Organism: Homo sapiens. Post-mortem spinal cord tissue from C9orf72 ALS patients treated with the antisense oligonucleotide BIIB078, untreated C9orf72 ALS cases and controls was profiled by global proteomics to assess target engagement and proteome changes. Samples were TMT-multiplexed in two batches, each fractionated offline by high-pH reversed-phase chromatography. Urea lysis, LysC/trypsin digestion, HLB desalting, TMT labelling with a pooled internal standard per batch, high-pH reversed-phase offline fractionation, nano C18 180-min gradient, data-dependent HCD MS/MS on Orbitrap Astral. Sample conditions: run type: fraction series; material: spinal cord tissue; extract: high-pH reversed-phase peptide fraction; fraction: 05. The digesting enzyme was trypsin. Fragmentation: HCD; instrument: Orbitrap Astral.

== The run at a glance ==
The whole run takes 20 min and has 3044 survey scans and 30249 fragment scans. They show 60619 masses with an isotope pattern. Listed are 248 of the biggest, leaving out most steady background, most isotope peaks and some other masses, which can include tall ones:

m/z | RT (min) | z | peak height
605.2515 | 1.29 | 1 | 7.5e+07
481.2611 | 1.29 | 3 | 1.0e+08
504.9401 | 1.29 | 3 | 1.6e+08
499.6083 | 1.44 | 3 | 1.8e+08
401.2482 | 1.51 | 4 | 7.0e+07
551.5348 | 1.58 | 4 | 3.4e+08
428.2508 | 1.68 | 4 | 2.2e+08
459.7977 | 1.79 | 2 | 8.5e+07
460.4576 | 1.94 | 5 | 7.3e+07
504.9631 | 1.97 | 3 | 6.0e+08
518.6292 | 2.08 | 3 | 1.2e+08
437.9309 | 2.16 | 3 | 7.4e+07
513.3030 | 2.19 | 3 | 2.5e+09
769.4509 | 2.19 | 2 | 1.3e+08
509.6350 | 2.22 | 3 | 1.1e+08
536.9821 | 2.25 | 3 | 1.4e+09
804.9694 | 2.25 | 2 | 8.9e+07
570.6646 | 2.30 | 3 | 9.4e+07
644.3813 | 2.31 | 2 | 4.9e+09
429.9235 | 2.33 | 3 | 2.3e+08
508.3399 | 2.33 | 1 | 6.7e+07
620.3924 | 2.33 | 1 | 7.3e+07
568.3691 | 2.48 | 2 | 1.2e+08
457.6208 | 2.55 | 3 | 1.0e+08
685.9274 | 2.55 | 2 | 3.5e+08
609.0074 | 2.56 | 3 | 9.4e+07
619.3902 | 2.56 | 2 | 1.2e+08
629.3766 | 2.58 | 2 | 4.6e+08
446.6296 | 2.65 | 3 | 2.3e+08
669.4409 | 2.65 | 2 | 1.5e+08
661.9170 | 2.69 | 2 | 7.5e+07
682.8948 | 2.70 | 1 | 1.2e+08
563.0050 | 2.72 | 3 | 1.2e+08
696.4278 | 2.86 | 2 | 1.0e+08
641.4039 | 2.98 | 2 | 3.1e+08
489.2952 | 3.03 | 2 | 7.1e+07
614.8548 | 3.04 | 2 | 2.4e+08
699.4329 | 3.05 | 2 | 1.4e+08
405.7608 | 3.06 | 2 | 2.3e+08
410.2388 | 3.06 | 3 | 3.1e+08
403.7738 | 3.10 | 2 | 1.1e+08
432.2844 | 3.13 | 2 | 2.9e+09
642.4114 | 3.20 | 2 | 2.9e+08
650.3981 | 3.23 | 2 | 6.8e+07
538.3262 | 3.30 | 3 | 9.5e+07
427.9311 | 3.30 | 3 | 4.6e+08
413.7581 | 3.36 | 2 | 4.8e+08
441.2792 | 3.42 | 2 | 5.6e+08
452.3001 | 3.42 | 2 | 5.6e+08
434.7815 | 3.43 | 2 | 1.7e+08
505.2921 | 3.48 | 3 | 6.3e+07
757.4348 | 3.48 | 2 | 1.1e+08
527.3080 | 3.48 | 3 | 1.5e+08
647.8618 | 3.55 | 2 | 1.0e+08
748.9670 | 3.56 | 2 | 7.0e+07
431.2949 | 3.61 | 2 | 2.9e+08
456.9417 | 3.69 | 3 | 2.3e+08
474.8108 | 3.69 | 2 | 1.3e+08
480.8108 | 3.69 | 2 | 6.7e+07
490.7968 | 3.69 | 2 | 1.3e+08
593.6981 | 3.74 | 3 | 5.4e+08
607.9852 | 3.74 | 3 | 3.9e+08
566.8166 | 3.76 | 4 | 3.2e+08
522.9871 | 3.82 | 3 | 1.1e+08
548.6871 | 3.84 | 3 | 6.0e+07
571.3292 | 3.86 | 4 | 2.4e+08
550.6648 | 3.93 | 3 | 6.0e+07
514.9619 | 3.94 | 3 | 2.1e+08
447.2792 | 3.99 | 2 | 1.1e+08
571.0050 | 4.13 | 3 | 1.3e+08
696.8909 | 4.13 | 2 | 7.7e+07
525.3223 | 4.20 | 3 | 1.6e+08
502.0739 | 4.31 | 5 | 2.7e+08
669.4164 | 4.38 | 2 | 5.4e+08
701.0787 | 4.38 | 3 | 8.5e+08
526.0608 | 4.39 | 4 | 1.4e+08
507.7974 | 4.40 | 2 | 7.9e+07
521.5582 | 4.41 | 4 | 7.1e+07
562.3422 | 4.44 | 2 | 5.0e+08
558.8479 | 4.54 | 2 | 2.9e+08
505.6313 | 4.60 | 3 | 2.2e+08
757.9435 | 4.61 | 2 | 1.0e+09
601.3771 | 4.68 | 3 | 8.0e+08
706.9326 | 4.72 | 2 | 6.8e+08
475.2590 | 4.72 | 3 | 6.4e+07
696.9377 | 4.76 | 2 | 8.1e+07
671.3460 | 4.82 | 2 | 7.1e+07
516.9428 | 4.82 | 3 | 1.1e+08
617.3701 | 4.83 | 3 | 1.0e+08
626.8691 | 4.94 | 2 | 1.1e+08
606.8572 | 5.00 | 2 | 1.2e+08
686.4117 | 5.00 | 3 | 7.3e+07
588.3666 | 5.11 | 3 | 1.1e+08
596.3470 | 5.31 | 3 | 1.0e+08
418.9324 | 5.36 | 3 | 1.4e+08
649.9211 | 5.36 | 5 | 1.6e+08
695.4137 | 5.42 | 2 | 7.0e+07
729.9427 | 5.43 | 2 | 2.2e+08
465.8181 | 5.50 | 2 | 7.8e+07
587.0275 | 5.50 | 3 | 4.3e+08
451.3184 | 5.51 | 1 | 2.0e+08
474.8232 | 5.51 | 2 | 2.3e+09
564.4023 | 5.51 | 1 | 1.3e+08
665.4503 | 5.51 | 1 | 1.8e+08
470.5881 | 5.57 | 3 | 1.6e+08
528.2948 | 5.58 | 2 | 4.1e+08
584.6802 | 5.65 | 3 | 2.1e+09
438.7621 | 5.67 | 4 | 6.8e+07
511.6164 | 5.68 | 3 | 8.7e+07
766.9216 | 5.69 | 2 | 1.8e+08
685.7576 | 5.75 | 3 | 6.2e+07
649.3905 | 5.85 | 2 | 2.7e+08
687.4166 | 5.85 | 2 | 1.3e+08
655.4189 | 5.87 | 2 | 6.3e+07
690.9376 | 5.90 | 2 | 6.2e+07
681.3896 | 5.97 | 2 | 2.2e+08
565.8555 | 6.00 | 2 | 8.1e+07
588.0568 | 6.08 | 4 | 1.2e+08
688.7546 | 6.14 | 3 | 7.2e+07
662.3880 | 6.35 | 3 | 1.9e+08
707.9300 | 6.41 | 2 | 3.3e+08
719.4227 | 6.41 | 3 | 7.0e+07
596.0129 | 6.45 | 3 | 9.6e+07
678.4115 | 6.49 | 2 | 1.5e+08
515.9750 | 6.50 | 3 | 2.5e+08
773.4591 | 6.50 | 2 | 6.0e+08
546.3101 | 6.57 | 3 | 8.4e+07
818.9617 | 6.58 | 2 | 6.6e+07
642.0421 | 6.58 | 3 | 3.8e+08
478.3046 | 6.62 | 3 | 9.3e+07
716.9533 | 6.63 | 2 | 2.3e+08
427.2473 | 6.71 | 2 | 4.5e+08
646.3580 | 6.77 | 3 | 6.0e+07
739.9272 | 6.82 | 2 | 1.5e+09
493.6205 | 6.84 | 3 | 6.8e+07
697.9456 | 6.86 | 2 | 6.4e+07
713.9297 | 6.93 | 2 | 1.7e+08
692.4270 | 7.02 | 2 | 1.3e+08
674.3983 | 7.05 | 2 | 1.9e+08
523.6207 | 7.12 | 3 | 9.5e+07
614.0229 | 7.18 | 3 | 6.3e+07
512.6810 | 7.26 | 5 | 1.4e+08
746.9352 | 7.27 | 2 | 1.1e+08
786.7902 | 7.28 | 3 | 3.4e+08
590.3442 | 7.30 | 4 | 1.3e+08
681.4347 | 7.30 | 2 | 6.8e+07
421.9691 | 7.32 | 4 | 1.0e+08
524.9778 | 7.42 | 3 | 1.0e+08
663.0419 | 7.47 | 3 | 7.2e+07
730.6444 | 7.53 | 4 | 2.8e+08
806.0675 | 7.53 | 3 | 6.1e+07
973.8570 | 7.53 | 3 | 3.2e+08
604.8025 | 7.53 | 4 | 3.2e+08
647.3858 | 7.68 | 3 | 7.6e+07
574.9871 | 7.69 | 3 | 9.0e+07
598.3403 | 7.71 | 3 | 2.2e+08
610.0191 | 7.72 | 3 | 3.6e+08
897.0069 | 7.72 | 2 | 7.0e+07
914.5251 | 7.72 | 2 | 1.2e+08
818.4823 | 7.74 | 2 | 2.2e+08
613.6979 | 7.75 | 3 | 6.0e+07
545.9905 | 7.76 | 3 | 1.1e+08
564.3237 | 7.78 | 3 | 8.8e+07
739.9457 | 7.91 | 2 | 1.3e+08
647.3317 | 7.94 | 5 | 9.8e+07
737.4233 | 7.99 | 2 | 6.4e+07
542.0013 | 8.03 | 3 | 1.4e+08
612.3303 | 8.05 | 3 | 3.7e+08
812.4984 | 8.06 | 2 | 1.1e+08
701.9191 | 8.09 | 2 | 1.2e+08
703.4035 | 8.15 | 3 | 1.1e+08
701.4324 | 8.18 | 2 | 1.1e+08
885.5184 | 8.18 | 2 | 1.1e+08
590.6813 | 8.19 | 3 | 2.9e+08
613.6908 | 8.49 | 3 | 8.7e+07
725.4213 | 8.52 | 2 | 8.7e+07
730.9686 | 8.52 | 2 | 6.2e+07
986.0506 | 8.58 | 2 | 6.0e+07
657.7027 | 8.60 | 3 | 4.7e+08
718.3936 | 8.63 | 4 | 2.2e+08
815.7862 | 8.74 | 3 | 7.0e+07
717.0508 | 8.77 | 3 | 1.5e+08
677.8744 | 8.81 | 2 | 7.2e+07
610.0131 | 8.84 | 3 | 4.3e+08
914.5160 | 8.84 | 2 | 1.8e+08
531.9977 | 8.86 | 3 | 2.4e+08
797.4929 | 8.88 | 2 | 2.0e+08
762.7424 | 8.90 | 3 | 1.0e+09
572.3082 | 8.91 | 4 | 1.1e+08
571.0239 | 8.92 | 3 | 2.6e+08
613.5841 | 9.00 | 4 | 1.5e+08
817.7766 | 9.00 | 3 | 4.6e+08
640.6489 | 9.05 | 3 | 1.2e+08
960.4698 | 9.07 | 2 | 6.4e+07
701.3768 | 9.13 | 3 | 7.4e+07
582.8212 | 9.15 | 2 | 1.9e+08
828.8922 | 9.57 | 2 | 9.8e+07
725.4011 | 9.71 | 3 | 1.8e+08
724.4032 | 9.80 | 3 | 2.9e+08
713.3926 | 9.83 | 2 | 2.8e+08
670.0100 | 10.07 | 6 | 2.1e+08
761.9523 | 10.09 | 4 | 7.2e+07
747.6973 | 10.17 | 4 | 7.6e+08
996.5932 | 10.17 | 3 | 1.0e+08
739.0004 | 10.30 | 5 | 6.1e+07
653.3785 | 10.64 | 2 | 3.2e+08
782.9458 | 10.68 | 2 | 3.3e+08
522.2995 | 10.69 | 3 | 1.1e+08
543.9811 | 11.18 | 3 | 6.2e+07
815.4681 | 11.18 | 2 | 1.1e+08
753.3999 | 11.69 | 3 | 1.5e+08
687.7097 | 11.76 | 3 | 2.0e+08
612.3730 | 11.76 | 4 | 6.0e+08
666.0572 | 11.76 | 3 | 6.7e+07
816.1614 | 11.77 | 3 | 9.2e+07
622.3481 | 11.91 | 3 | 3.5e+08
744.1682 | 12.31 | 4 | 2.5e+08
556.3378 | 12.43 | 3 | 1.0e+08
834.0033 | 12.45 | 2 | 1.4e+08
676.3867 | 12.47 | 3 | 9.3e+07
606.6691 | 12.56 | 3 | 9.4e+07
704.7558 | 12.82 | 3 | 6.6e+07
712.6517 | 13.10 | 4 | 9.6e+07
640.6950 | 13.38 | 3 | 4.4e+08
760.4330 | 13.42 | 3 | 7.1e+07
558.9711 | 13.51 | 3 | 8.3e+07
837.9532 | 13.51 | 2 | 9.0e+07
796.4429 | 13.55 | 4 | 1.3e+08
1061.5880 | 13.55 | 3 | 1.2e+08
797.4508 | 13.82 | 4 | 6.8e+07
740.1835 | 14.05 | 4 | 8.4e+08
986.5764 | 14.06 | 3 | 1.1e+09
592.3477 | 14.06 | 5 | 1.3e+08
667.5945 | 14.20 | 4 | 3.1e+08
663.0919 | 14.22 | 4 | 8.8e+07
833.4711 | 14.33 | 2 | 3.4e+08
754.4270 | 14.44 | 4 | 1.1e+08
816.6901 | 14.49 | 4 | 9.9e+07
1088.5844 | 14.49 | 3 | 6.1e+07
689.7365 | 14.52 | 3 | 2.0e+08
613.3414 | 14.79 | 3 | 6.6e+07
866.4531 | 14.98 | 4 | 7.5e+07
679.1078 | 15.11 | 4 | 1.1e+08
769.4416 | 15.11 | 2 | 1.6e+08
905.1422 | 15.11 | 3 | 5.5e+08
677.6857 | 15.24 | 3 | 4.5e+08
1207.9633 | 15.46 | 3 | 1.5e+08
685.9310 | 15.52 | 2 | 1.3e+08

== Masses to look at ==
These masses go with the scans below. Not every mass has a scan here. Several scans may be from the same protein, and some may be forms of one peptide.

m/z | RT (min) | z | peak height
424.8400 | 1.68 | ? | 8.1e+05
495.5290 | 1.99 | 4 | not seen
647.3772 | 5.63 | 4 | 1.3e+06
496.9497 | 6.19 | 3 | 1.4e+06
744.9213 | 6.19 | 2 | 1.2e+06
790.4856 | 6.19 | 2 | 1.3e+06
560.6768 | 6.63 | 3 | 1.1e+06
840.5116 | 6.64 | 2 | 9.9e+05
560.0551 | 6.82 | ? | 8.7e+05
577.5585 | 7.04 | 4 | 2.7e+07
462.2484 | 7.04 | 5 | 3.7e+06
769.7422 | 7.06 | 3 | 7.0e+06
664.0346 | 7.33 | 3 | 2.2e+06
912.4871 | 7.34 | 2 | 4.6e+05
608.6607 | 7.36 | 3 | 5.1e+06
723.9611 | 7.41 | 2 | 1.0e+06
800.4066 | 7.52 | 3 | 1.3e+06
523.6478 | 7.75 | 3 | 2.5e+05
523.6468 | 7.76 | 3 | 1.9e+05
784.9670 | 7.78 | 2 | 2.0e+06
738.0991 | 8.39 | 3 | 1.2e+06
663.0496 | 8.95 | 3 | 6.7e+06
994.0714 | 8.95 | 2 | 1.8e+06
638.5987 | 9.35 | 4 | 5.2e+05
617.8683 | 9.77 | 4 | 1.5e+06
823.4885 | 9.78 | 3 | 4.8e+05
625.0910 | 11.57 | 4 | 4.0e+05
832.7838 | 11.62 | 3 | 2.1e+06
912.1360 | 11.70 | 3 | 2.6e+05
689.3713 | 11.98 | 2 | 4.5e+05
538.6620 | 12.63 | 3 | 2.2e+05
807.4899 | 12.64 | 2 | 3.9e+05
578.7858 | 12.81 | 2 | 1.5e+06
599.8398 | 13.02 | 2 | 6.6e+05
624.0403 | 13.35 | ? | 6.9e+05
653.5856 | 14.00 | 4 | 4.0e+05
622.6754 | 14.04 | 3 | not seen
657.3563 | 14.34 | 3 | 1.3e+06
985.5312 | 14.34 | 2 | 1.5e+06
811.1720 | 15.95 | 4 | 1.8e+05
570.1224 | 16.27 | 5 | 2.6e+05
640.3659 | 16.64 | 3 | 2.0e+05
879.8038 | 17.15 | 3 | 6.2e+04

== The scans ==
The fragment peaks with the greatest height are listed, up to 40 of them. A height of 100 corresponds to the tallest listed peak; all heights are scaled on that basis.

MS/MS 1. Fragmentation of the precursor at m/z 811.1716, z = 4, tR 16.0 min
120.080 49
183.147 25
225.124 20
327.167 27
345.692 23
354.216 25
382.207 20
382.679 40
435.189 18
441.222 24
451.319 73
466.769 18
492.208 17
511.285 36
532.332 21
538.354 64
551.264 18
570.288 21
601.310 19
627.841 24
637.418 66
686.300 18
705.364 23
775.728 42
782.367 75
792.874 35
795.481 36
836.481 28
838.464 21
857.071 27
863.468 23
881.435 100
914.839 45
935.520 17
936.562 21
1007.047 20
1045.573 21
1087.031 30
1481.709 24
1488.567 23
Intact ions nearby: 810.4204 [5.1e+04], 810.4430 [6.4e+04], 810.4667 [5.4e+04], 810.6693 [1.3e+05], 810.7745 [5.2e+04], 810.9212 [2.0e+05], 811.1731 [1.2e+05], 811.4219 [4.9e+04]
Fragment annotation:
F immonium 120.08
y1 451.32
VNYD internal 492.21
y2 538.35
y3 637.42
b4 782.37
b5 881.44
b10 1481.71
Shortlist:
- [+304.2071]-C[+57.0215]STEVPLMC[+57.0215]VNYDQLDLLFVSK[+304.2071] picked at isotope +2 90%

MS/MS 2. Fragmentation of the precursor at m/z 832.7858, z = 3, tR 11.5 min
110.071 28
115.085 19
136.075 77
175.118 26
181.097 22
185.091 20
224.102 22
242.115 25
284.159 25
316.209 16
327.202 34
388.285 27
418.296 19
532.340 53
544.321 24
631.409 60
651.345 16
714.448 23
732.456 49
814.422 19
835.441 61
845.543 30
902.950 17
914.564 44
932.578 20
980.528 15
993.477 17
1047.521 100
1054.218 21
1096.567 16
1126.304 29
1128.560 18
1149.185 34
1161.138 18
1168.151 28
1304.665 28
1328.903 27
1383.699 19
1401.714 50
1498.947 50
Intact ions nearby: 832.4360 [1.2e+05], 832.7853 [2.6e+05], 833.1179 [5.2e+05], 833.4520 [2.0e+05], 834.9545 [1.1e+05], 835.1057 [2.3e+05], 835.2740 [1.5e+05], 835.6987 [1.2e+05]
Fragment annotation:
Y immonium 136.08
y1 175.12
PS internal 185.09
PSG-H2O internal 224.10
PSG internal 242.12
b2 532.34
b3 631.41
b4-H2O 714.45
b4 732.46
y7 835.44
b5 845.54
b6-H2O 914.56
b6 932.58
y9 1047.52
y12 1304.67
y13-H2O 1383.70
y13 1401.71
Shortlist:
- [+304.2071]-NLVTISYPSGIPDGQLQAYR 98%

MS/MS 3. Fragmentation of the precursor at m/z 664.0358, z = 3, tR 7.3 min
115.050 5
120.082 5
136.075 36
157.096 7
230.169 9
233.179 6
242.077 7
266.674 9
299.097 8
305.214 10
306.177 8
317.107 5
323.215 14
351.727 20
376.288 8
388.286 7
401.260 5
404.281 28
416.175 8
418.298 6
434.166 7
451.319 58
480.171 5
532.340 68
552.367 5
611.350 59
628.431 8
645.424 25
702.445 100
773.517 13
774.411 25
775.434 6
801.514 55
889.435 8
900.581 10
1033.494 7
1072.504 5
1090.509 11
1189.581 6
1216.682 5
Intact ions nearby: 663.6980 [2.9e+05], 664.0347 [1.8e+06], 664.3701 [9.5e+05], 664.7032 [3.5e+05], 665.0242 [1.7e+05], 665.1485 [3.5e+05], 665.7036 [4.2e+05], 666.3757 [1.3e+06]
Fragment annotation:
GG internal 115.05
Y immonium 136.08
GV internal 157.10
cleaved tag 305.21
y2(2+) 306.18
GGSD internal 317.11
a1 376.29
b1 404.28
y1 451.32
b2 532.34
y2 611.35
b3 645.42
b4 702.45
a5 773.52
y3 774.41
b5 801.51
y4 889.44
b6 900.58
y6 1033.49
y7-H2O 1072.50
y7 1090.51
y8 1189.58
b10 1216.68
Shortlist:
- [+304.2071]-VQIGVVGGSDYC[+57.0215]K[+304.2071] 99%

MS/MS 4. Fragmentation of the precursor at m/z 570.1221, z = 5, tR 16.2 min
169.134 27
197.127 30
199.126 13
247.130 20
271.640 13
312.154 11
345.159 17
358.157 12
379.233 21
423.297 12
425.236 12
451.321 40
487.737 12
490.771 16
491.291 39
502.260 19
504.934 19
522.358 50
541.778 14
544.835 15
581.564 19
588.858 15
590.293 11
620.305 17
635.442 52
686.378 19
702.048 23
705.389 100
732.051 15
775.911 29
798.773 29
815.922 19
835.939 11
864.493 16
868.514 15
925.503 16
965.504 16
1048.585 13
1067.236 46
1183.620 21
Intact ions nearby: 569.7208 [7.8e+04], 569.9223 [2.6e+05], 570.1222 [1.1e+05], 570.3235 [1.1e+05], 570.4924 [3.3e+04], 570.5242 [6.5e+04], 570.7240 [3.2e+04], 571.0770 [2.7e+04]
Fragment annotation:
VDP internal 312.15
LC[+57.0215]A internal 345.16
PVLL internal 423.30
y1 451.32
b1 491.29
y2 522.36
y3 635.44
b3 705.39
y13-NH3(2+) 864.49
Shortlist:
- [+304.2071]-WVDPNSPVLLEDPVLC[+57.0215]ALAK[+304.2071] picked at isotope +2 90%

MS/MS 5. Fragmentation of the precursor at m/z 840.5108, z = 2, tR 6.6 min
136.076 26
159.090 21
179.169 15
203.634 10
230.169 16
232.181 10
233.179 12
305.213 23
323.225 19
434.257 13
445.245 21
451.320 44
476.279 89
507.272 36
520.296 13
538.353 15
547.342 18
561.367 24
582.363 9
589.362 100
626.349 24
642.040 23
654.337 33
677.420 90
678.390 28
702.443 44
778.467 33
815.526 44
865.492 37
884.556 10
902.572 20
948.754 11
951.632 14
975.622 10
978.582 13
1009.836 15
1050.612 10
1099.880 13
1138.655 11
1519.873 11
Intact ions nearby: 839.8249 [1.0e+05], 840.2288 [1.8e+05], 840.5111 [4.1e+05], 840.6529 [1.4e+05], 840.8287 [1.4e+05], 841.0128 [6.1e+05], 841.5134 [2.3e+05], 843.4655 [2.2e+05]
Fragment annotation:
cleaved tag 305.21
y1 451.32
b2 476.28
a3 561.37
b3 589.36
y3 677.42
b4 702.44
y4 778.47
b5 815.53
y5 865.49
b6-H2O 884.56
b6 902.57
y6 978.58
Shortlist:
- [+304.2071]-GNIIISTPEK[+304.2071] 99%

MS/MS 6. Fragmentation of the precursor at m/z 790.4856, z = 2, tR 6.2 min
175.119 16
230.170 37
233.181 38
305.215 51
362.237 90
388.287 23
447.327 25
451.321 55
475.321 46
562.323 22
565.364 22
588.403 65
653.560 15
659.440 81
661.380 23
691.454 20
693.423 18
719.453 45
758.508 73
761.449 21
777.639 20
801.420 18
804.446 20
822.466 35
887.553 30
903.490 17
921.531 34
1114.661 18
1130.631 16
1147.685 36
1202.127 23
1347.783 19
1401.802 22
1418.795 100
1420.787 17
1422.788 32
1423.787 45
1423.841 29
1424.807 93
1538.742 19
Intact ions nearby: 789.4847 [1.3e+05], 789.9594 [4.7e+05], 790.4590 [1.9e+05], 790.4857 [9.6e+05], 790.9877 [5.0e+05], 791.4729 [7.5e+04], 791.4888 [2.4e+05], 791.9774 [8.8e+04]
Fragment annotation:
cleaved tag 305.22
b1 362.24
a2 447.33
y1 451.32
b2 475.32
y2 565.36
b3 588.40
b4 659.44
y3 693.42
b5 758.51
y4 822.47
b6 887.55
y5 921.53
Shortlist:
- [+304.2071]-GILAVEQNK[+304.2071] 99%

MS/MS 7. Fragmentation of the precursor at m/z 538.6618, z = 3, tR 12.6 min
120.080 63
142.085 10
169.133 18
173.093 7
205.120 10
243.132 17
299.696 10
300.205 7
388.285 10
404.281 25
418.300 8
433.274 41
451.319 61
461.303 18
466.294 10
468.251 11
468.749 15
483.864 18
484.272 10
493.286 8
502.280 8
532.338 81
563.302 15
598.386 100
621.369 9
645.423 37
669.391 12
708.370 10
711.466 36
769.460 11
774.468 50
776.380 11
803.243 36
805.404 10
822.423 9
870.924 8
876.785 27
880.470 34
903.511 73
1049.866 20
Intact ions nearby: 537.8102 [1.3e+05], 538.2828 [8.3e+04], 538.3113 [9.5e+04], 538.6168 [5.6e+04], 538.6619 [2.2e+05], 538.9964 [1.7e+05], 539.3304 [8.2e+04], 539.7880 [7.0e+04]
Fragment annotation:
F immonium 120.08
LE internal 243.13
y2(2+) 299.70
b1 433.27
y1 451.32
b2 532.34
y2 598.39
b3 645.42
y3 711.47
b4 774.47
b5 903.51
Shortlist:
- [+304.2071]-QVLEELFK[+304.2071] 90%
- [+304.2071]-QVIEELFK[+304.2071] 10%
These differ only by I and L, which have the same mass.

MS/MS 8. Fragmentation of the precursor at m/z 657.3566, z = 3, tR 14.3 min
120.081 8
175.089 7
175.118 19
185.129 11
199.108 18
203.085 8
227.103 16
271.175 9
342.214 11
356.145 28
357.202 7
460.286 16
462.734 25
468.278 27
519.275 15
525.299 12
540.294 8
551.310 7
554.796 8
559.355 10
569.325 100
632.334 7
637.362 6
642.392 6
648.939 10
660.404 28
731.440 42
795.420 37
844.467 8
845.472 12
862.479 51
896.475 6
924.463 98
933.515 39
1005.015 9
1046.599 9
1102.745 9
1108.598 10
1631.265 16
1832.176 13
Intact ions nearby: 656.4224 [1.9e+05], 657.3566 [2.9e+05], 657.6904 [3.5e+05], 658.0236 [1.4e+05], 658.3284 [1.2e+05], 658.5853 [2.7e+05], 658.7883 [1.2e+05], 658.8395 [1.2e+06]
Fragment annotation:
AM-CO internal 175.09
y1 175.12
IA internal 185.13
TP internal 199.11
AM internal 203.09
PE internal 227.10
y2-NH3 271.18
y3-NH3 342.21
PEE internal 356.15
y4 460.29
b1 468.28
b2-H2O 551.31
y5 559.36
b2 569.33
y6-H2O 642.39
y6 660.40
y7 731.44
b4 795.42
y8-H2O 844.47
y8 862.48
b5 924.46
y9 933.52
y10 1046.60
Shortlist:
- [+304.2071]-YTPEEIAMATVTALR 99%

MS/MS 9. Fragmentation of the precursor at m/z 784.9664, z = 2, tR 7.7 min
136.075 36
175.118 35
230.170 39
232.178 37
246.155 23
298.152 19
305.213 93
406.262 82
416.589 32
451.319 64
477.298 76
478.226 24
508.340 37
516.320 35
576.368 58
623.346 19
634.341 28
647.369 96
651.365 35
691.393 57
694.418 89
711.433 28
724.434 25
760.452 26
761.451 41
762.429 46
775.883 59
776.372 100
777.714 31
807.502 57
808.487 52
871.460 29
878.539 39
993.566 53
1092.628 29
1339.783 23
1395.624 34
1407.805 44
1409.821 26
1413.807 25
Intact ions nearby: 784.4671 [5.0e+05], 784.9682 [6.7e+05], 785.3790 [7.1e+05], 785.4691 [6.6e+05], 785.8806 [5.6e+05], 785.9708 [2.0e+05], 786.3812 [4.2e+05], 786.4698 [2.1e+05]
Fragment annotation:
cleaved tag 305.21
b1 406.26
y1 451.32
b2 477.30
y2 508.34
b3 576.37
b4 691.39
y3 694.42
b5 762.43
y4 807.50
y5 878.54
y6 993.57
y7 1092.63
Shortlist:
- [+304.2071]-TAVN[+0.9840]ALWGK[+304.2071] 99%

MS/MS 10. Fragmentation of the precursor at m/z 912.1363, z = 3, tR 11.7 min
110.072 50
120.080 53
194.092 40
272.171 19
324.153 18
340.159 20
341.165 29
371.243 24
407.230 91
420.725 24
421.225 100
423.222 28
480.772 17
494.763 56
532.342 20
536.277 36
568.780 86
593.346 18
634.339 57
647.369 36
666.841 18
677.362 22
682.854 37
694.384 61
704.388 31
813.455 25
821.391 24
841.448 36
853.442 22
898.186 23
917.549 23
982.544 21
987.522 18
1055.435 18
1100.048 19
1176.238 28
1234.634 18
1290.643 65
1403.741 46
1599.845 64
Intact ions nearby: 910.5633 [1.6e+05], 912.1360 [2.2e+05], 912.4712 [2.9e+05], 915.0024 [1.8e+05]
Fragment annotation:
H immonium 110.07
F immonium 120.08
y2 272.17
PPE internal 324.15
y3 371.24
b5(2+) 421.23
PPEV internal 423.22
b6(2+) 494.76
b2 532.34
b3 647.37
y6-NH3 677.36
y6 694.38
b4 704.39
a5 813.46
b5 841.45
b13(2+) 853.44
y12 1290.64
y13 1403.74
y15 1599.85
Shortlist:
- [+304.2071]-LNDGHFM[+15.9949]PVLGFGTYAPPEVPR 99%

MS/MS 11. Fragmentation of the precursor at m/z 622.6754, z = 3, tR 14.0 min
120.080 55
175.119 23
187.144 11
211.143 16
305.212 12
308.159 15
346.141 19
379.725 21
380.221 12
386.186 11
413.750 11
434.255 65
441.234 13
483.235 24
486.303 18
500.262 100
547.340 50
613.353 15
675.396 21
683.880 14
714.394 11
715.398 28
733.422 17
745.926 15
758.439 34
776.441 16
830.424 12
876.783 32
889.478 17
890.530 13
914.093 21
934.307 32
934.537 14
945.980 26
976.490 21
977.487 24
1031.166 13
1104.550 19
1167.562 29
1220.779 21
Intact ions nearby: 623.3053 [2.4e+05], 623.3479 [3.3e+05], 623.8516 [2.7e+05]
Fragment annotation:
F immonium 120.08
y1 175.12
LP internal 211.14
cleaved tag 305.21
y3-NH3 386.19
b1 434.26
y4-NH3 483.24
y4 500.26
b2 547.34
y5 613.35
b3 675.40
y6 714.39
y6 13C 715.40
b4-H2O 758.44
b4 776.44
y8 976.49
y8 13C 977.49
Shortlist:
- [+304.2071]-ELQTIFDTLPPMR picked at isotope +1 99%

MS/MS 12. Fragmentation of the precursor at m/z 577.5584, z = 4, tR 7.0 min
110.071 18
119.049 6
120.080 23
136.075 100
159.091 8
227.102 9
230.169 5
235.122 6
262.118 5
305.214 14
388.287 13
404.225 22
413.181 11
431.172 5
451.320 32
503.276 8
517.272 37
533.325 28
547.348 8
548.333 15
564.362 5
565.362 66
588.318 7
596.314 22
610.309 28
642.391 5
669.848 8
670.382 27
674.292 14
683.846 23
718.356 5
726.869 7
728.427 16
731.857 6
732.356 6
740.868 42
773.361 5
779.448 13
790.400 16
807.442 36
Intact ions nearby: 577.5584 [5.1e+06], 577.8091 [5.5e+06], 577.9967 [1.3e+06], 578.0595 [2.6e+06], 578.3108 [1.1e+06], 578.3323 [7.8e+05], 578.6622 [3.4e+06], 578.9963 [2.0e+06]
Fragment annotation:
H immonium 110.07
F immonium 120.08
Y immonium 136.08
W immonium 159.09
PE internal 227.10
FN internal 262.12
cleaved tag 305.21
b4(2+) 404.23
PEW internal 413.18
y1 451.32
b6(2+) 517.27
b2 533.33
y2-H2O 547.35
y2-NH3 548.33
y2 565.36
b7(2+) 610.31
a3 642.39
b3 670.38
PEWFN internal 674.29
b8(2+) 683.85
y3 728.43
b9-H2O(2+) 731.86
b9-NH3(2+) 732.36
b9(2+) 740.87
PEWFNV internal 773.36
a4 779.45
b10(2+) 790.40
b4 807.44
Shortlist:
- [+304.2071]-LDHHPEWFNVYNK[+304.2071] 99%

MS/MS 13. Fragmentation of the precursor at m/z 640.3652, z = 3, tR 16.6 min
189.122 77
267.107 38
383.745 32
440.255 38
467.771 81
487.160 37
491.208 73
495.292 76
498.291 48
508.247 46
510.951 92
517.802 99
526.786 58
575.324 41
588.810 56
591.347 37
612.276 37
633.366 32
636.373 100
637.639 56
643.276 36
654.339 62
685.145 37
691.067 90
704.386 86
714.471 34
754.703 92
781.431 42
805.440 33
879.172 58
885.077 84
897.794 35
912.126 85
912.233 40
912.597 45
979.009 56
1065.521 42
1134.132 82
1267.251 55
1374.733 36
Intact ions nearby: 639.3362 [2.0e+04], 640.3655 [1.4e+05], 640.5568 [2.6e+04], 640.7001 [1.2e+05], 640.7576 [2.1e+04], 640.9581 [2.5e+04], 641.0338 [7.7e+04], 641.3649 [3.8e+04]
Fragment annotation:
y2 189.12
b3 636.37
Shortlist:
- [+304.2071]-ALM[+15.9949]LQGVDLLADAVAV 40%
- none of these 60%

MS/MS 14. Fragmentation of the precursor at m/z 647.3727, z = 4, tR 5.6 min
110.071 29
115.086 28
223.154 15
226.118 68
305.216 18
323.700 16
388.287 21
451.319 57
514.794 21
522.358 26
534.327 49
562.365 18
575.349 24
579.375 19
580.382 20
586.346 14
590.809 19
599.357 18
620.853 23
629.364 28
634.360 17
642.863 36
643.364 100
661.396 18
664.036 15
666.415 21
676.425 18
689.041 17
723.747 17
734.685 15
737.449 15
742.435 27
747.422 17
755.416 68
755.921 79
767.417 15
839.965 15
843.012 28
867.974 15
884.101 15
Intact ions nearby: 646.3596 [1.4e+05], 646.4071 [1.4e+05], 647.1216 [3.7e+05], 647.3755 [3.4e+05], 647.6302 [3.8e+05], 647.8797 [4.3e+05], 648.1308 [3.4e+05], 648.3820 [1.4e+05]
Fragment annotation:
PAG internal 226.12
cleaved tag 305.22
y1 451.32
y2 522.36
y3 579.38
y3 13C 580.38
b10-NH3(2+) 634.36
b10(2+) 642.86
b10(2+) 13C 643.36
y4 666.42
y5 737.45
b12(2+) 755.42
b12(2+) 13C 755.92
b15(2+) 867.97
Shortlist:
- [+304.2071]-RPLSGPDVGTPQPAGLASGAK[+304.2071] picked at isotope +2 90%

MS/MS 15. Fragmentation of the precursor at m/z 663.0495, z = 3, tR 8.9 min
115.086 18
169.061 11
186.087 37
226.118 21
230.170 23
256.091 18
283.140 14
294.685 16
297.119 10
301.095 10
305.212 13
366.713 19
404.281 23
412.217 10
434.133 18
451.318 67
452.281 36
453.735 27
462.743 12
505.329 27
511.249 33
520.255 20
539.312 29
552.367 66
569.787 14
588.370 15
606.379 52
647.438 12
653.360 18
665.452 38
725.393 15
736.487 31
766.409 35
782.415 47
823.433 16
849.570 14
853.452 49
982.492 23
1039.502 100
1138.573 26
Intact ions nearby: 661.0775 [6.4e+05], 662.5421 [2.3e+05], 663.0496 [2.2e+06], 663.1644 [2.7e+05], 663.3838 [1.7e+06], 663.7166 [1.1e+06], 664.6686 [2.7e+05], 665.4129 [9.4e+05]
Fragment annotation:
cleaved tag 305.21
b1 404.28
C[+57.0215]GTD internal 434.13
y1 451.32
b2 505.33
y2 552.37
b3-H2O 588.37
b3 606.38
y3-H2O 647.44
y3 665.45
y4 736.49
b4 766.41
b5 823.43
y5 849.57
b7 1039.50
b8 1138.57
Shortlist:
- [+304.2071]-VTTC[+57.0215]GTDVIALTK[+304.2071] 99%

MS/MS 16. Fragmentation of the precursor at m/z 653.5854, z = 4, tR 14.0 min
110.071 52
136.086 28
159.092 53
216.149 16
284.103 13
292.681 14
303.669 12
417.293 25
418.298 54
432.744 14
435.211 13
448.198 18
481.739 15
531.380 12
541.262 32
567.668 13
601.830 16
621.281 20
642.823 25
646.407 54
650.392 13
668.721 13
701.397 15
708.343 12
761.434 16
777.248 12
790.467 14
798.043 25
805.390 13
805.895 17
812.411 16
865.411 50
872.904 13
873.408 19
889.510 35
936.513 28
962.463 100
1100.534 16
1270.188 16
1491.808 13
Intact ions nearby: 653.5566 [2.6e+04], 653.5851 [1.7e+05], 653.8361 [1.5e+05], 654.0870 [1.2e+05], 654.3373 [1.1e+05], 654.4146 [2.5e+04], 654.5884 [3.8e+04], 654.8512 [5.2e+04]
Fragment annotation:
H immonium 110.07
W immonium 159.09
b1 418.30
FYH internal 448.20
y8(2+) 481.74
b2 531.38
y9-H2O(2+) 541.26
b3 646.41
y7 865.41
b5 889.51
y8 962.46
Shortlist:
- [+304.2071]-LIDWGLAEFYHPGQEYNVR 90%

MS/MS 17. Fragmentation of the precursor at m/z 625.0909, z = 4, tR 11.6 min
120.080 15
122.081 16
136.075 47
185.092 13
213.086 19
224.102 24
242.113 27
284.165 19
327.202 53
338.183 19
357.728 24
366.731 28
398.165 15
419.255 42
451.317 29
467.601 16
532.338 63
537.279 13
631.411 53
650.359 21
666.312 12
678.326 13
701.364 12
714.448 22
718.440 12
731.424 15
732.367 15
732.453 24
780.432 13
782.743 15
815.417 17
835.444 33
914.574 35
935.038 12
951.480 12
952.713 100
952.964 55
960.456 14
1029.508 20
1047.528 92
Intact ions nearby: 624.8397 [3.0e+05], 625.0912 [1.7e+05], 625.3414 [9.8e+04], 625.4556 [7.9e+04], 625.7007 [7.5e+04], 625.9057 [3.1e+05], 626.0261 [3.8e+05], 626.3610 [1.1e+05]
Fragment annotation:
Y immonium 136.08
PS internal 185.09
PD internal 213.09
PSG-H2O internal 224.10
PSG internal 242.11
y2 338.18
PDGQ internal 398.17
b1 419.26
b2 532.34
y4 537.28
b3 631.41
y5 650.36
y13(2+) 701.36
b4-H2O 714.45
b4 732.45
y7 835.44
b6-H2O 914.57
y9-H2O 1029.51
y9 1047.53
Shortlist:
- [+304.2071]-NLVTISYPSGIPDGQLQAYR picked at isotope +1 99%

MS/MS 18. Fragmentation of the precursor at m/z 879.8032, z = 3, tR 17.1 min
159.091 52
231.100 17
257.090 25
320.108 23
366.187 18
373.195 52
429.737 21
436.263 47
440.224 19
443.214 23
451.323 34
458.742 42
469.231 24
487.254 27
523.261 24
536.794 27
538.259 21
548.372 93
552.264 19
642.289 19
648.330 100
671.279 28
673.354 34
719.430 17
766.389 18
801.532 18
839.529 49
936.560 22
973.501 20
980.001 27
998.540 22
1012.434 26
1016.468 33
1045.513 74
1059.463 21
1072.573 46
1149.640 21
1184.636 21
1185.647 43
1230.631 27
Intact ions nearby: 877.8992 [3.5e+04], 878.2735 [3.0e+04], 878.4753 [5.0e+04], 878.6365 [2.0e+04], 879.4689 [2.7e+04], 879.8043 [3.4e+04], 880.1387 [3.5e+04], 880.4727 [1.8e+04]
Fragment annotation:
W immonium 159.09
b1 436.26
DVID internal 443.21
y1 451.32
y2 548.37
b3 648.33
y6 936.56
b6 973.50
b7 1072.57
b8 1185.65
Shortlist:
- [+304.2071]-MPDPLDVIDVDWSGLMPK[+304.2071] picked at isotope +1 90%

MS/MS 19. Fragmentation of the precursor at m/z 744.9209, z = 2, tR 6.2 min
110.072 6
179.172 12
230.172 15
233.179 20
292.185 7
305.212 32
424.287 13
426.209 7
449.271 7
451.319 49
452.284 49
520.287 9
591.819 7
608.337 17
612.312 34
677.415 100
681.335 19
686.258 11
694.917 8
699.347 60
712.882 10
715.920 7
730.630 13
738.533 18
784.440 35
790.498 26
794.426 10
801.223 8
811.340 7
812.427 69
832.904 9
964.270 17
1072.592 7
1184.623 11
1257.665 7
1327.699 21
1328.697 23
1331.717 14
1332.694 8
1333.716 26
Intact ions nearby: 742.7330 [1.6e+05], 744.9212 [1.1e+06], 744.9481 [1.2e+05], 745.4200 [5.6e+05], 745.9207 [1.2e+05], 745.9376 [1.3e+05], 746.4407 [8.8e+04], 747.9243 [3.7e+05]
Fragment annotation:
cleaved tag 305.21
a1 424.29
y1 451.32
b1 452.28
b2 612.31
y3 677.42
b3-H2O 681.34
b3 699.35
y4 790.50
b4 812.43
Shortlist:
- [+304.2071]-FC[+57.0215]SLPEK[+304.2071] 98%

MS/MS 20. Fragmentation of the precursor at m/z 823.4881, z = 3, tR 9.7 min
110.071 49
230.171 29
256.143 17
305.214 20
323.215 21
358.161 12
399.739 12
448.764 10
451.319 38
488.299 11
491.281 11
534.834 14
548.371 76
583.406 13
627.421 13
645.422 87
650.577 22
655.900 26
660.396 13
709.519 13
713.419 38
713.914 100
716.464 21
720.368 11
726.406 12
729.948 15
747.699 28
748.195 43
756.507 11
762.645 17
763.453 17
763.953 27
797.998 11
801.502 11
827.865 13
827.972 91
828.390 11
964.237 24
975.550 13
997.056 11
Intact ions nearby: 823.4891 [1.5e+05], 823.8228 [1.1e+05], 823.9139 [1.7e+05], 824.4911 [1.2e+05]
Fragment annotation:
cleaved tag 305.21
y3(2+) 323.22
IED internal 358.16
y1 451.32
b4(2+) 534.83
y2 548.37
y3 645.42
b6(2+) 655.90
a1 709.52
b7(2+) 713.42
y4 716.46
Shortlist:
- [+304.2071]-K[+304.2071]PFSIEDVEVAPPK[+304.2071] 99%

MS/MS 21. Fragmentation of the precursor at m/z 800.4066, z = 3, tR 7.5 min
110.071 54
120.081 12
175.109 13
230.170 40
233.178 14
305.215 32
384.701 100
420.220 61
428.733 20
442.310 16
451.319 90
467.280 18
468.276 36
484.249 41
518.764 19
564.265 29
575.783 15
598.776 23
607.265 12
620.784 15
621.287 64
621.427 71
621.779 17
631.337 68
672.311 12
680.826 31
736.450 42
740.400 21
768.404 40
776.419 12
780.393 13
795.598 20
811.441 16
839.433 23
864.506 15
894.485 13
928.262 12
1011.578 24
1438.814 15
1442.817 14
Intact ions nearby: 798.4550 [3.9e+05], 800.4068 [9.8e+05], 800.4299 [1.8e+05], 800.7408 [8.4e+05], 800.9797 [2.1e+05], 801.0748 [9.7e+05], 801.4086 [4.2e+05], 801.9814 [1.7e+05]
Fragment annotation:
H immonium 110.07
F immonium 120.08
cleaved tag 305.22
b3(2+) 384.70
b4(2+) 420.22
y1 451.32
b1 468.28
b5(2+) 484.25
b6(2+) 564.27
b7(2+) 621.29
y3 621.43
b2 631.34
y4 736.45
a3 740.40
b3 768.40
a4 811.44
b4 839.43
y5 864.51
y6 1011.58
Shortlist:
- [+304.2071]-YYHAQC[+57.0215]NFFQDGLK[+304.2071] 99%

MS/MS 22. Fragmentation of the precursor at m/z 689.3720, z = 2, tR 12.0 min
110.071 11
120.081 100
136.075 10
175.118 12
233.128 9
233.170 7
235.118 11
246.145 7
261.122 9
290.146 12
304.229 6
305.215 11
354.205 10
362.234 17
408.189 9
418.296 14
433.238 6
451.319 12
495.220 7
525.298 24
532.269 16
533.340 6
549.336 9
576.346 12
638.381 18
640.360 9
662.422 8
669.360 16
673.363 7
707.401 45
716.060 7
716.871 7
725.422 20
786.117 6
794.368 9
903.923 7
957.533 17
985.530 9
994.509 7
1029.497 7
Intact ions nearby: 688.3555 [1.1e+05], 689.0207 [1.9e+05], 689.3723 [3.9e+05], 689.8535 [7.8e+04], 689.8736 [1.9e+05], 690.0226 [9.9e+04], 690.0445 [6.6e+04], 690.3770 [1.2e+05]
Fragment annotation:
F immonium 120.08
Y immonium 136.08
PY-CO internal 233.13
y2 246.15
PY internal 261.12
cleaved tag 305.22
b1 362.23
PYF internal 408.19
SPYF internal 495.22
b2 525.30
b3 638.38
b4-H2O 707.40
b4 725.42
a6 957.53
b6 985.53
Shortlist:
- [+304.2071]-GYISPYFIN 99%

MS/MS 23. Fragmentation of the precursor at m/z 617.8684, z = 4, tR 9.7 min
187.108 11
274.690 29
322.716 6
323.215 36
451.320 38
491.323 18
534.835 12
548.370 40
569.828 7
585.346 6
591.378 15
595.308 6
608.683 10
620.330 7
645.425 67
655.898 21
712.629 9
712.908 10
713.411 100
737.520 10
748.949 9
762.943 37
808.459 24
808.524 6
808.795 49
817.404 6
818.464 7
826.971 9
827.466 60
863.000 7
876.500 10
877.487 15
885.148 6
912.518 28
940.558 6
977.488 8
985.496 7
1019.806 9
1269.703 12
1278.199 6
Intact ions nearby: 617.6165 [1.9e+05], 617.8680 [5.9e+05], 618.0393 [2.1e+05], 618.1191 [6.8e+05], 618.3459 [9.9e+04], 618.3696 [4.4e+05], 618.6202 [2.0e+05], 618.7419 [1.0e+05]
Same neutral mass as scan 20, at another charge and at about the same time. Shared peaks include that scan's b4(2+), b6(2+), b7(2+), y1, y2, y3 and y3(2+).
Fragment annotation:
y2(2+) 274.69
y3(2+) 323.22
y1 451.32
b3(2+) 491.32
b4(2+) 534.84
y2 548.37
b5(2+) 591.38
y3 645.43
b6(2+) 655.90
b7(2+) 713.41
b1 737.52
b8(2+) 762.94
b9-H2O(2+) 818.46
b9(2+) 827.47
b11(2+) 912.52
y9-H2O 1269.70
Shortlist:
- [+304.2071]-K[+304.2071]PFSIEDVEVAPPK[+304.2071] 99%

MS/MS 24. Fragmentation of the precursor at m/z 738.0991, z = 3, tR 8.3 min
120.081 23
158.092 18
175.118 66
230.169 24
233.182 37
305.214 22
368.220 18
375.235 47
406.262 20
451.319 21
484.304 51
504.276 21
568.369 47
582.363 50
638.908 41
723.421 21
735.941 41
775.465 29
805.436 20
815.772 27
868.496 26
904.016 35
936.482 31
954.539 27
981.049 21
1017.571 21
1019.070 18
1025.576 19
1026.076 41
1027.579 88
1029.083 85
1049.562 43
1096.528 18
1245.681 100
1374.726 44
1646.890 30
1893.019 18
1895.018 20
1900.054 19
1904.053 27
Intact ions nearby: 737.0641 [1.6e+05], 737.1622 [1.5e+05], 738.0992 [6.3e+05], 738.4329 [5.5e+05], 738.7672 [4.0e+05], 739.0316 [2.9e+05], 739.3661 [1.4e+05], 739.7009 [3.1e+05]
Fragment annotation:
y1-NH3 158.09
y1 175.12
cleaved tag 305.21
y3 375.24
b1 406.26
b3(2+) 484.30
y4 504.28
b5(2+) 582.36
b6(2+) 638.91
y7 805.44
y13(2+) 904.02
y8 936.48
y9 1049.56
y11 1245.68
y12 1374.73
Shortlist:
- [+304.2071]-TK[+304.2071]EPVIMSTLETVR 99%

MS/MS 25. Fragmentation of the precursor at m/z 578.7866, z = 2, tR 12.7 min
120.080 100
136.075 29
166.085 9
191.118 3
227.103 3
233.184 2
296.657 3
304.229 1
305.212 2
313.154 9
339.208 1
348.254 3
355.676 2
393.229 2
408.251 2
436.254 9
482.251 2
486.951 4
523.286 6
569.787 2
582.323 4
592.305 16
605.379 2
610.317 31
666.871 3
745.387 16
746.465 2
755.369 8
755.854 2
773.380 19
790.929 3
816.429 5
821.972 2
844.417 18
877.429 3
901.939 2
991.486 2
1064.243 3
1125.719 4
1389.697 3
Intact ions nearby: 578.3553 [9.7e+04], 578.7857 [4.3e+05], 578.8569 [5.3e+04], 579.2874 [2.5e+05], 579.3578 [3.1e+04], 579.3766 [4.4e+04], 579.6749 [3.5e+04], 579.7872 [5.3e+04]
Fragment annotation:
F immonium 120.08
Y immonium 136.08
y1 166.09
cleaved tag 305.21
y2 313.15
b1 436.25
b2 523.29
a3 582.32
b3-H2O 592.31
b3 610.32
a4 745.39
b4-H2O 755.37
b4 773.38
b5 844.42
b6 991.49
Shortlist:
- [+304.2071]-MSSYAFF 99%

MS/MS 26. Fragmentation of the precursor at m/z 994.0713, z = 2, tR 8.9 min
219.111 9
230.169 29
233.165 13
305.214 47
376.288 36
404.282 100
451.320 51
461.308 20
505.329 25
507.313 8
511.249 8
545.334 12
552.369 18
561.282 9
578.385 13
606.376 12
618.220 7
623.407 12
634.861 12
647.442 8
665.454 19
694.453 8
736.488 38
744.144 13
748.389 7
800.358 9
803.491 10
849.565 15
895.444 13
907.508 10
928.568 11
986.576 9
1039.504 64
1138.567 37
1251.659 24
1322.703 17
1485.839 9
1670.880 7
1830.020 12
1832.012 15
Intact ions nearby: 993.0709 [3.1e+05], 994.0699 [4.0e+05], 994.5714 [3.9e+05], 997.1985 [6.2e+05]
The same neutral mass as scan 15, at another charge and at about the same time. Recurring here: that scan's b3, b7, b8, y1, y2, y3, y4 and y5.
Fragment annotation:
cleaved tag 305.21
a1 376.29
b1 404.28
y1 451.32
b2 505.33
y2 552.37
a3 578.39
b3 606.38
y3-H2O 647.44
y3 665.45
y4 736.49
b4-H2O 748.39
y5 849.57
b7 1039.50
b8 1138.57
b9 1251.66
b10 1322.70
Shortlist:
- [+304.2071]-VTTC[+57.0215]GTDVIALTK[+304.2071] 99%

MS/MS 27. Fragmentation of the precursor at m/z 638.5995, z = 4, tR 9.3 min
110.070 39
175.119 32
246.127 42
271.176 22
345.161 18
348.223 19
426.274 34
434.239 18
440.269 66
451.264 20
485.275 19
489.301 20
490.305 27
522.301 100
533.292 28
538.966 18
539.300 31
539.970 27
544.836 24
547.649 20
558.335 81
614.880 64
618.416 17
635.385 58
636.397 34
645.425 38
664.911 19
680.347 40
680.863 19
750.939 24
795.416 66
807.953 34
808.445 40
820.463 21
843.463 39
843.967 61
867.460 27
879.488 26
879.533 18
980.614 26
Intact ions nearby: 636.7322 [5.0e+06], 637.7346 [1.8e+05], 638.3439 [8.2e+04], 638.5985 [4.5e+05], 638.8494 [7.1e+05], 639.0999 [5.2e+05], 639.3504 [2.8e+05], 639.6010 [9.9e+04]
Fragment annotation:
H immonium 110.07
y1 175.12
y2-NH3 271.18
y3-NH3 434.24
b5(2+) 440.27
y3 451.26
y4 522.30
b12(3+) 538.97
b12(3+) 13C 539.30
b7(2+) 558.34
b8(2+) 614.88
y5 635.39
b3 645.43
y6 795.42
b12(2+) 807.95
b13(2+) 843.46
b13(2+) 13C 843.97
b5 879.53
Shortlist:
- [+304.2071]-ILNPHVHLVGDDAAC[+57.0215]IAYIR 99%

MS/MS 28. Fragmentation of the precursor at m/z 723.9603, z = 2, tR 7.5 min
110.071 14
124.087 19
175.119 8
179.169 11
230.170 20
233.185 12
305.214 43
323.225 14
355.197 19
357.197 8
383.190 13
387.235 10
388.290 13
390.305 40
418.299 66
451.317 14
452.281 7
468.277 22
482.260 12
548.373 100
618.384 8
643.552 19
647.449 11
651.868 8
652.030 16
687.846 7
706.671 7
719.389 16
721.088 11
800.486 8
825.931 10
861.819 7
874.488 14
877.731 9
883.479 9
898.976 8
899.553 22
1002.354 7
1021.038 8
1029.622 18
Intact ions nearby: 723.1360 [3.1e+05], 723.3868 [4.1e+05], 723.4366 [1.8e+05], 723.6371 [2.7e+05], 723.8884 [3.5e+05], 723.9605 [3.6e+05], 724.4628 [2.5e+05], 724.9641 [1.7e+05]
Fragment annotation:
cleaved tag 305.21
PEGV internal 383.19
a1 390.31
b1 418.30
y1 451.32
PEGVV internal 482.26
y2 548.37
b5 800.49
b6 899.55
y7 1029.62
Shortlist:
- [+304.2071]-LPEGVVPK[+304.2071] 98%

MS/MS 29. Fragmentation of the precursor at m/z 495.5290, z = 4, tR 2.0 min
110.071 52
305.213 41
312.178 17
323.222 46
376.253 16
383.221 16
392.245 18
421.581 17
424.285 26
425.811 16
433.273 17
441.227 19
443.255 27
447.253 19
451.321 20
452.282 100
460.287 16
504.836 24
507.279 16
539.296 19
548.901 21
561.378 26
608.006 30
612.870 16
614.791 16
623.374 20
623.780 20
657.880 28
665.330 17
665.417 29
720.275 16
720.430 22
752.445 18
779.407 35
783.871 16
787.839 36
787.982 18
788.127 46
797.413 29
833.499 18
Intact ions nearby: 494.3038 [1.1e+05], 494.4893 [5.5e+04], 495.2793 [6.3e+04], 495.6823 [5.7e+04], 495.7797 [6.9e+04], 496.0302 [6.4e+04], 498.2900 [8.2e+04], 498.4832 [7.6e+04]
Fragment annotation:
H immonium 110.07
cleaved tag 305.21
y2 312.18
b2(2+) 425.81
y3 441.23
b4(2+) 504.84
b5(2+) 561.38
Shortlist:
- [+304.2071]-K[+304.2071]ITGLC[+57.0215]QEEHR 98%

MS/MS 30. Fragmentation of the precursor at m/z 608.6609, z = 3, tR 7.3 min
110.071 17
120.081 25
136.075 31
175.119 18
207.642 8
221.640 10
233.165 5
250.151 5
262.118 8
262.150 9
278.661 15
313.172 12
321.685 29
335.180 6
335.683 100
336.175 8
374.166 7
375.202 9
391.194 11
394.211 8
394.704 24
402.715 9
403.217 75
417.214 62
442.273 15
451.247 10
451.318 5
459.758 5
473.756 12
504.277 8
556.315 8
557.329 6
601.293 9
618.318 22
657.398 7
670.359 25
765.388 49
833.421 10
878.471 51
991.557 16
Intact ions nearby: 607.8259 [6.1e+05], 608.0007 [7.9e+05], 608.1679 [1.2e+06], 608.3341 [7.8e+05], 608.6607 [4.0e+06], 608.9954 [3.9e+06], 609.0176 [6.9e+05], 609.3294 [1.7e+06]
Fragment annotation:
H immonium 110.07
F immonium 120.08
Y immonium 136.08
y1 175.12
b1(2+) 221.64
b2(2+) 250.15
FN internal 262.12
b3(2+) 278.66
b4(2+) 335.68
y3-NH3 374.17
LFN internal 375.20
y3 391.19
b5(2+) 417.21
b1 442.27
b6(2+) 473.76
y4 504.28
b3 556.32
y5-NH3 601.29
y5 618.32
b4 670.36
y6 765.39
b5 833.42
y7 878.47
y8 991.56
Shortlist:
- [+304.2071]-HGGNYLLFNLSER 99%

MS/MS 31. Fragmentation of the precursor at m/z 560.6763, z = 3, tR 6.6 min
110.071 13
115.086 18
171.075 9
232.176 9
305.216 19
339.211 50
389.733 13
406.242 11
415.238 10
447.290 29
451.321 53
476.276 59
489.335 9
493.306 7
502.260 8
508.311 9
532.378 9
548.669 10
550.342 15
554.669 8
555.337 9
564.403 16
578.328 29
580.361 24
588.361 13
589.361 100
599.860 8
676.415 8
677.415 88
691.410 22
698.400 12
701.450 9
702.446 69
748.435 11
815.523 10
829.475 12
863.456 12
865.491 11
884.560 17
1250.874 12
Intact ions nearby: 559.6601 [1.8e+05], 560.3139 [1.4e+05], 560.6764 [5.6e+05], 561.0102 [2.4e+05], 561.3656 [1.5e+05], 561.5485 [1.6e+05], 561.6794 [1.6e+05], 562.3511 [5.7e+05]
Same neutral mass as scan 5, at another charge and at about the same time. Shared peaks include that scan's b2, b3, b4, b5, y1, y3 and y5.
Fragment annotation:
cleaved tag 305.22
y3(2+) 339.21
y4(2+) 389.73
y1 451.32
b2 476.28
precursor-H2O(3+) 554.67
y2 580.36
b3 589.36
y3 677.42
b4 702.45
b5 815.52
y5 865.49
b6-H2O 884.56
Shortlist:
- [+304.2071]-GNIIISTPEK[+304.2071] 99%

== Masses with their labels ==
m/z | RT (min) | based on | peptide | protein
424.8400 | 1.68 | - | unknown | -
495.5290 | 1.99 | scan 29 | [+304.2071]-K[+304.2071]ITGLC[+57.0215]QEEHR | MRPS18A
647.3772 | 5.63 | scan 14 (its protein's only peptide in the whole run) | [+304.2071]-RPLSGPDVGTPQPAGLASGAK[+304.2071] picked at isotope +2 | PAK4 (rests on one peptide)
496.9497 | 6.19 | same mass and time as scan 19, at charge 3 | [+304.2071]-FC[+57.0215]SLPEK[+304.2071] | TPP2
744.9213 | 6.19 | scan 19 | [+304.2071]-FC[+57.0215]SLPEK[+304.2071] | TPP2
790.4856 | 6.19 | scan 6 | [+304.2071]-GILAVEQNK[+304.2071] | WDFY3
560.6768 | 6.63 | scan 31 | [+304.2071]-GNIIISTPEK[+304.2071] | SNRNP200
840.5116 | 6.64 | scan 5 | [+304.2071]-GNIIISTPEK[+304.2071] | SNRNP200
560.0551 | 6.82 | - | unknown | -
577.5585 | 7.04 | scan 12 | [+304.2071]-LDHHPEWFNVYNK[+304.2071] | PCBD1
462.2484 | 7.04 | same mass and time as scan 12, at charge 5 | [+304.2071]-LDHHPEWFNVYNK[+304.2071] | PCBD1
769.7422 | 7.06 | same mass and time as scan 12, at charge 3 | [+304.2071]-LDHHPEWFNVYNK[+304.2071] | PCBD1
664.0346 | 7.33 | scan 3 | [+304.2071]-VQIGVVGGSDYC[+57.0215]K[+304.2071] | PMM1
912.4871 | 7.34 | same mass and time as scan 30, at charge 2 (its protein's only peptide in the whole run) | [+304.2071]-HGGNYLLFNLSER | TNS1 (rests on one peptide)
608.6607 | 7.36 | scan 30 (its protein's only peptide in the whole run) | [+304.2071]-HGGNYLLFNLSER | TNS1 (rests on one peptide)
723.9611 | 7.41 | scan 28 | [+304.2071]-LPEGVVPK[+304.2071] | MRPS18A
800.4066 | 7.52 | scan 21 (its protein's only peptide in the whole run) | [+304.2071]-YYHAQC[+57.0215]NFFQDGLK[+304.2071] | ASAP1 (rests on one peptide)
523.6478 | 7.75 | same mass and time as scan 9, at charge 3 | [+304.2071]-TAVN[+0.9840]ALWGK[+304.2071] | HBD (or a close relative)
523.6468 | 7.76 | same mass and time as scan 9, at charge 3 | [+304.2071]-TAVN[+0.9840]ALWGK[+304.2071] | HBD (or a close relative)
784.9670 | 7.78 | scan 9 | [+304.2071]-TAVN[+0.9840]ALWGK[+304.2071] | HBD (or a close relative)
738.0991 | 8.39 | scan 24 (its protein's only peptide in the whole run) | [+304.2071]-TK[+304.2071]EPVIMSTLETVR | DMD (rests on one peptide)
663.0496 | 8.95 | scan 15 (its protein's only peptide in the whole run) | [+304.2071]-VTTC[+57.0215]GTDVIALTK[+304.2071] | BORCS7 (rests on one peptide)
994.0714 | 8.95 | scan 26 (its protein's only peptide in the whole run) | [+304.2071]-VTTC[+57.0215]GTDVIALTK[+304.2071] | BORCS7 (rests on one peptide)
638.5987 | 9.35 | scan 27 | [+304.2071]-ILNPHVHLVGDDAAC[+57.0215]IAYIR | CAMK2D
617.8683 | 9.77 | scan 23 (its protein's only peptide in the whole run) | [+304.2071]-K[+304.2071]PFSIEDVEVAPPK[+304.2071] | ADH1B (rests on one peptide)
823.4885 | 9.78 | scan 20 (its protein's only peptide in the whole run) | [+304.2071]-K[+304.2071]PFSIEDVEVAPPK[+304.2071] | ADH1B (rests on one peptide)
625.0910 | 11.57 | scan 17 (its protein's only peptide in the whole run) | [+304.2071]-NLVTISYPSGIPDGQLQAYR picked at isotope +1 | UFSP2 (rests on one peptide)
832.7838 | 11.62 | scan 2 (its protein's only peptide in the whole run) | [+304.2071]-NLVTISYPSGIPDGQLQAYR | UFSP2 (rests on one peptide)
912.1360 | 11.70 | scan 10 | [+304.2071]-LNDGHFM[+15.9949]PVLGFGTYAPPEVPR | AKR1C3 (or a close relative)
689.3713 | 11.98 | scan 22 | [+304.2071]-GYISPYFIN | HSPD1
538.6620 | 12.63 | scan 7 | [+304.2071]-QVLEELFK[+304.2071] | WDFY3 (or a close relative)
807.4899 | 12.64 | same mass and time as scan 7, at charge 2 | [+304.2071]-QVLEELFK[+304.2071] | WDFY3 (or a close relative)
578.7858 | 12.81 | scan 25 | [+304.2071]-MSSYAFF | HMGB1 (or a close relative)
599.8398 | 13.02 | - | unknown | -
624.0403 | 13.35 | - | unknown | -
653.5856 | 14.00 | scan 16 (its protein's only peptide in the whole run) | [+304.2071]-LIDWGLAEFYHPGQEYNVR | CSNK2A1 (or a close relative) (rests on one peptide)
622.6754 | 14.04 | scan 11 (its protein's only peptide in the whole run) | [+304.2071]-ELQTIFDTLPPMR picked at isotope +1 | DMD (rests on one peptide)
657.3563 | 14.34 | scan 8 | [+304.2071]-YTPEEIAMATVTALR | ALDOC
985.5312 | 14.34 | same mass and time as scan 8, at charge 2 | [+304.2071]-YTPEEIAMATVTALR | ALDOC
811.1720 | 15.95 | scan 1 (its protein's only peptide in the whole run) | [+304.2071]-C[+57.0215]STEVPLMC[+57.0215]VNYDQLDLLFVSK[+304.2071] picked at isotope +2 | BRAF (rests on one peptide)
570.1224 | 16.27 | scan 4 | [+304.2071]-WVDPNSPVLLEDPVLC[+57.0215]ALAK[+304.2071] picked at isotope +2 | AKR1C3 (or a close relative)
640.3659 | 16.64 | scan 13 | [+304.2071]-ALM[+15.9949]LQGVDLLADAVAV (only a guess) | HSPD1, if the peptide is right
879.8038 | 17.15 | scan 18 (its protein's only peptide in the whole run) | [+304.2071]-MPDPLDVIDVDWSGLMPK[+304.2071] picked at isotope +1 | ZC3H13 (rests on one peptide)

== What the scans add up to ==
- Scans 4 and 10: 2 peptides of Aldo-keto reductase family 1 member C3 (AKR1C3, P42330). These scans cover residues 10-31 and 227-246 of its 323 residues. Each could also come from a close relative.
- Scans 6 and 7: 2 peptides of WD repeat and FYVE domain-containing protein 3 (WDFY3, Q8IZQ1). These scans cover residues 2213-2220 and 3031-3039 of its 3526 residues. 1 of the peptides could also come from a close relative.
- Scans 11 and 24: 2 peptides of Dystrophin (DMD, P11532). These scans cover residues 931-943 and 2857-2870 of its 3685 residues.
- Scans 28 and 29: 2 peptides of Large ribosomal subunit protein mL66 (MRPS18A, Q9NVS2). These scans cover residues 103-113 and 135-142 of its 196 residues.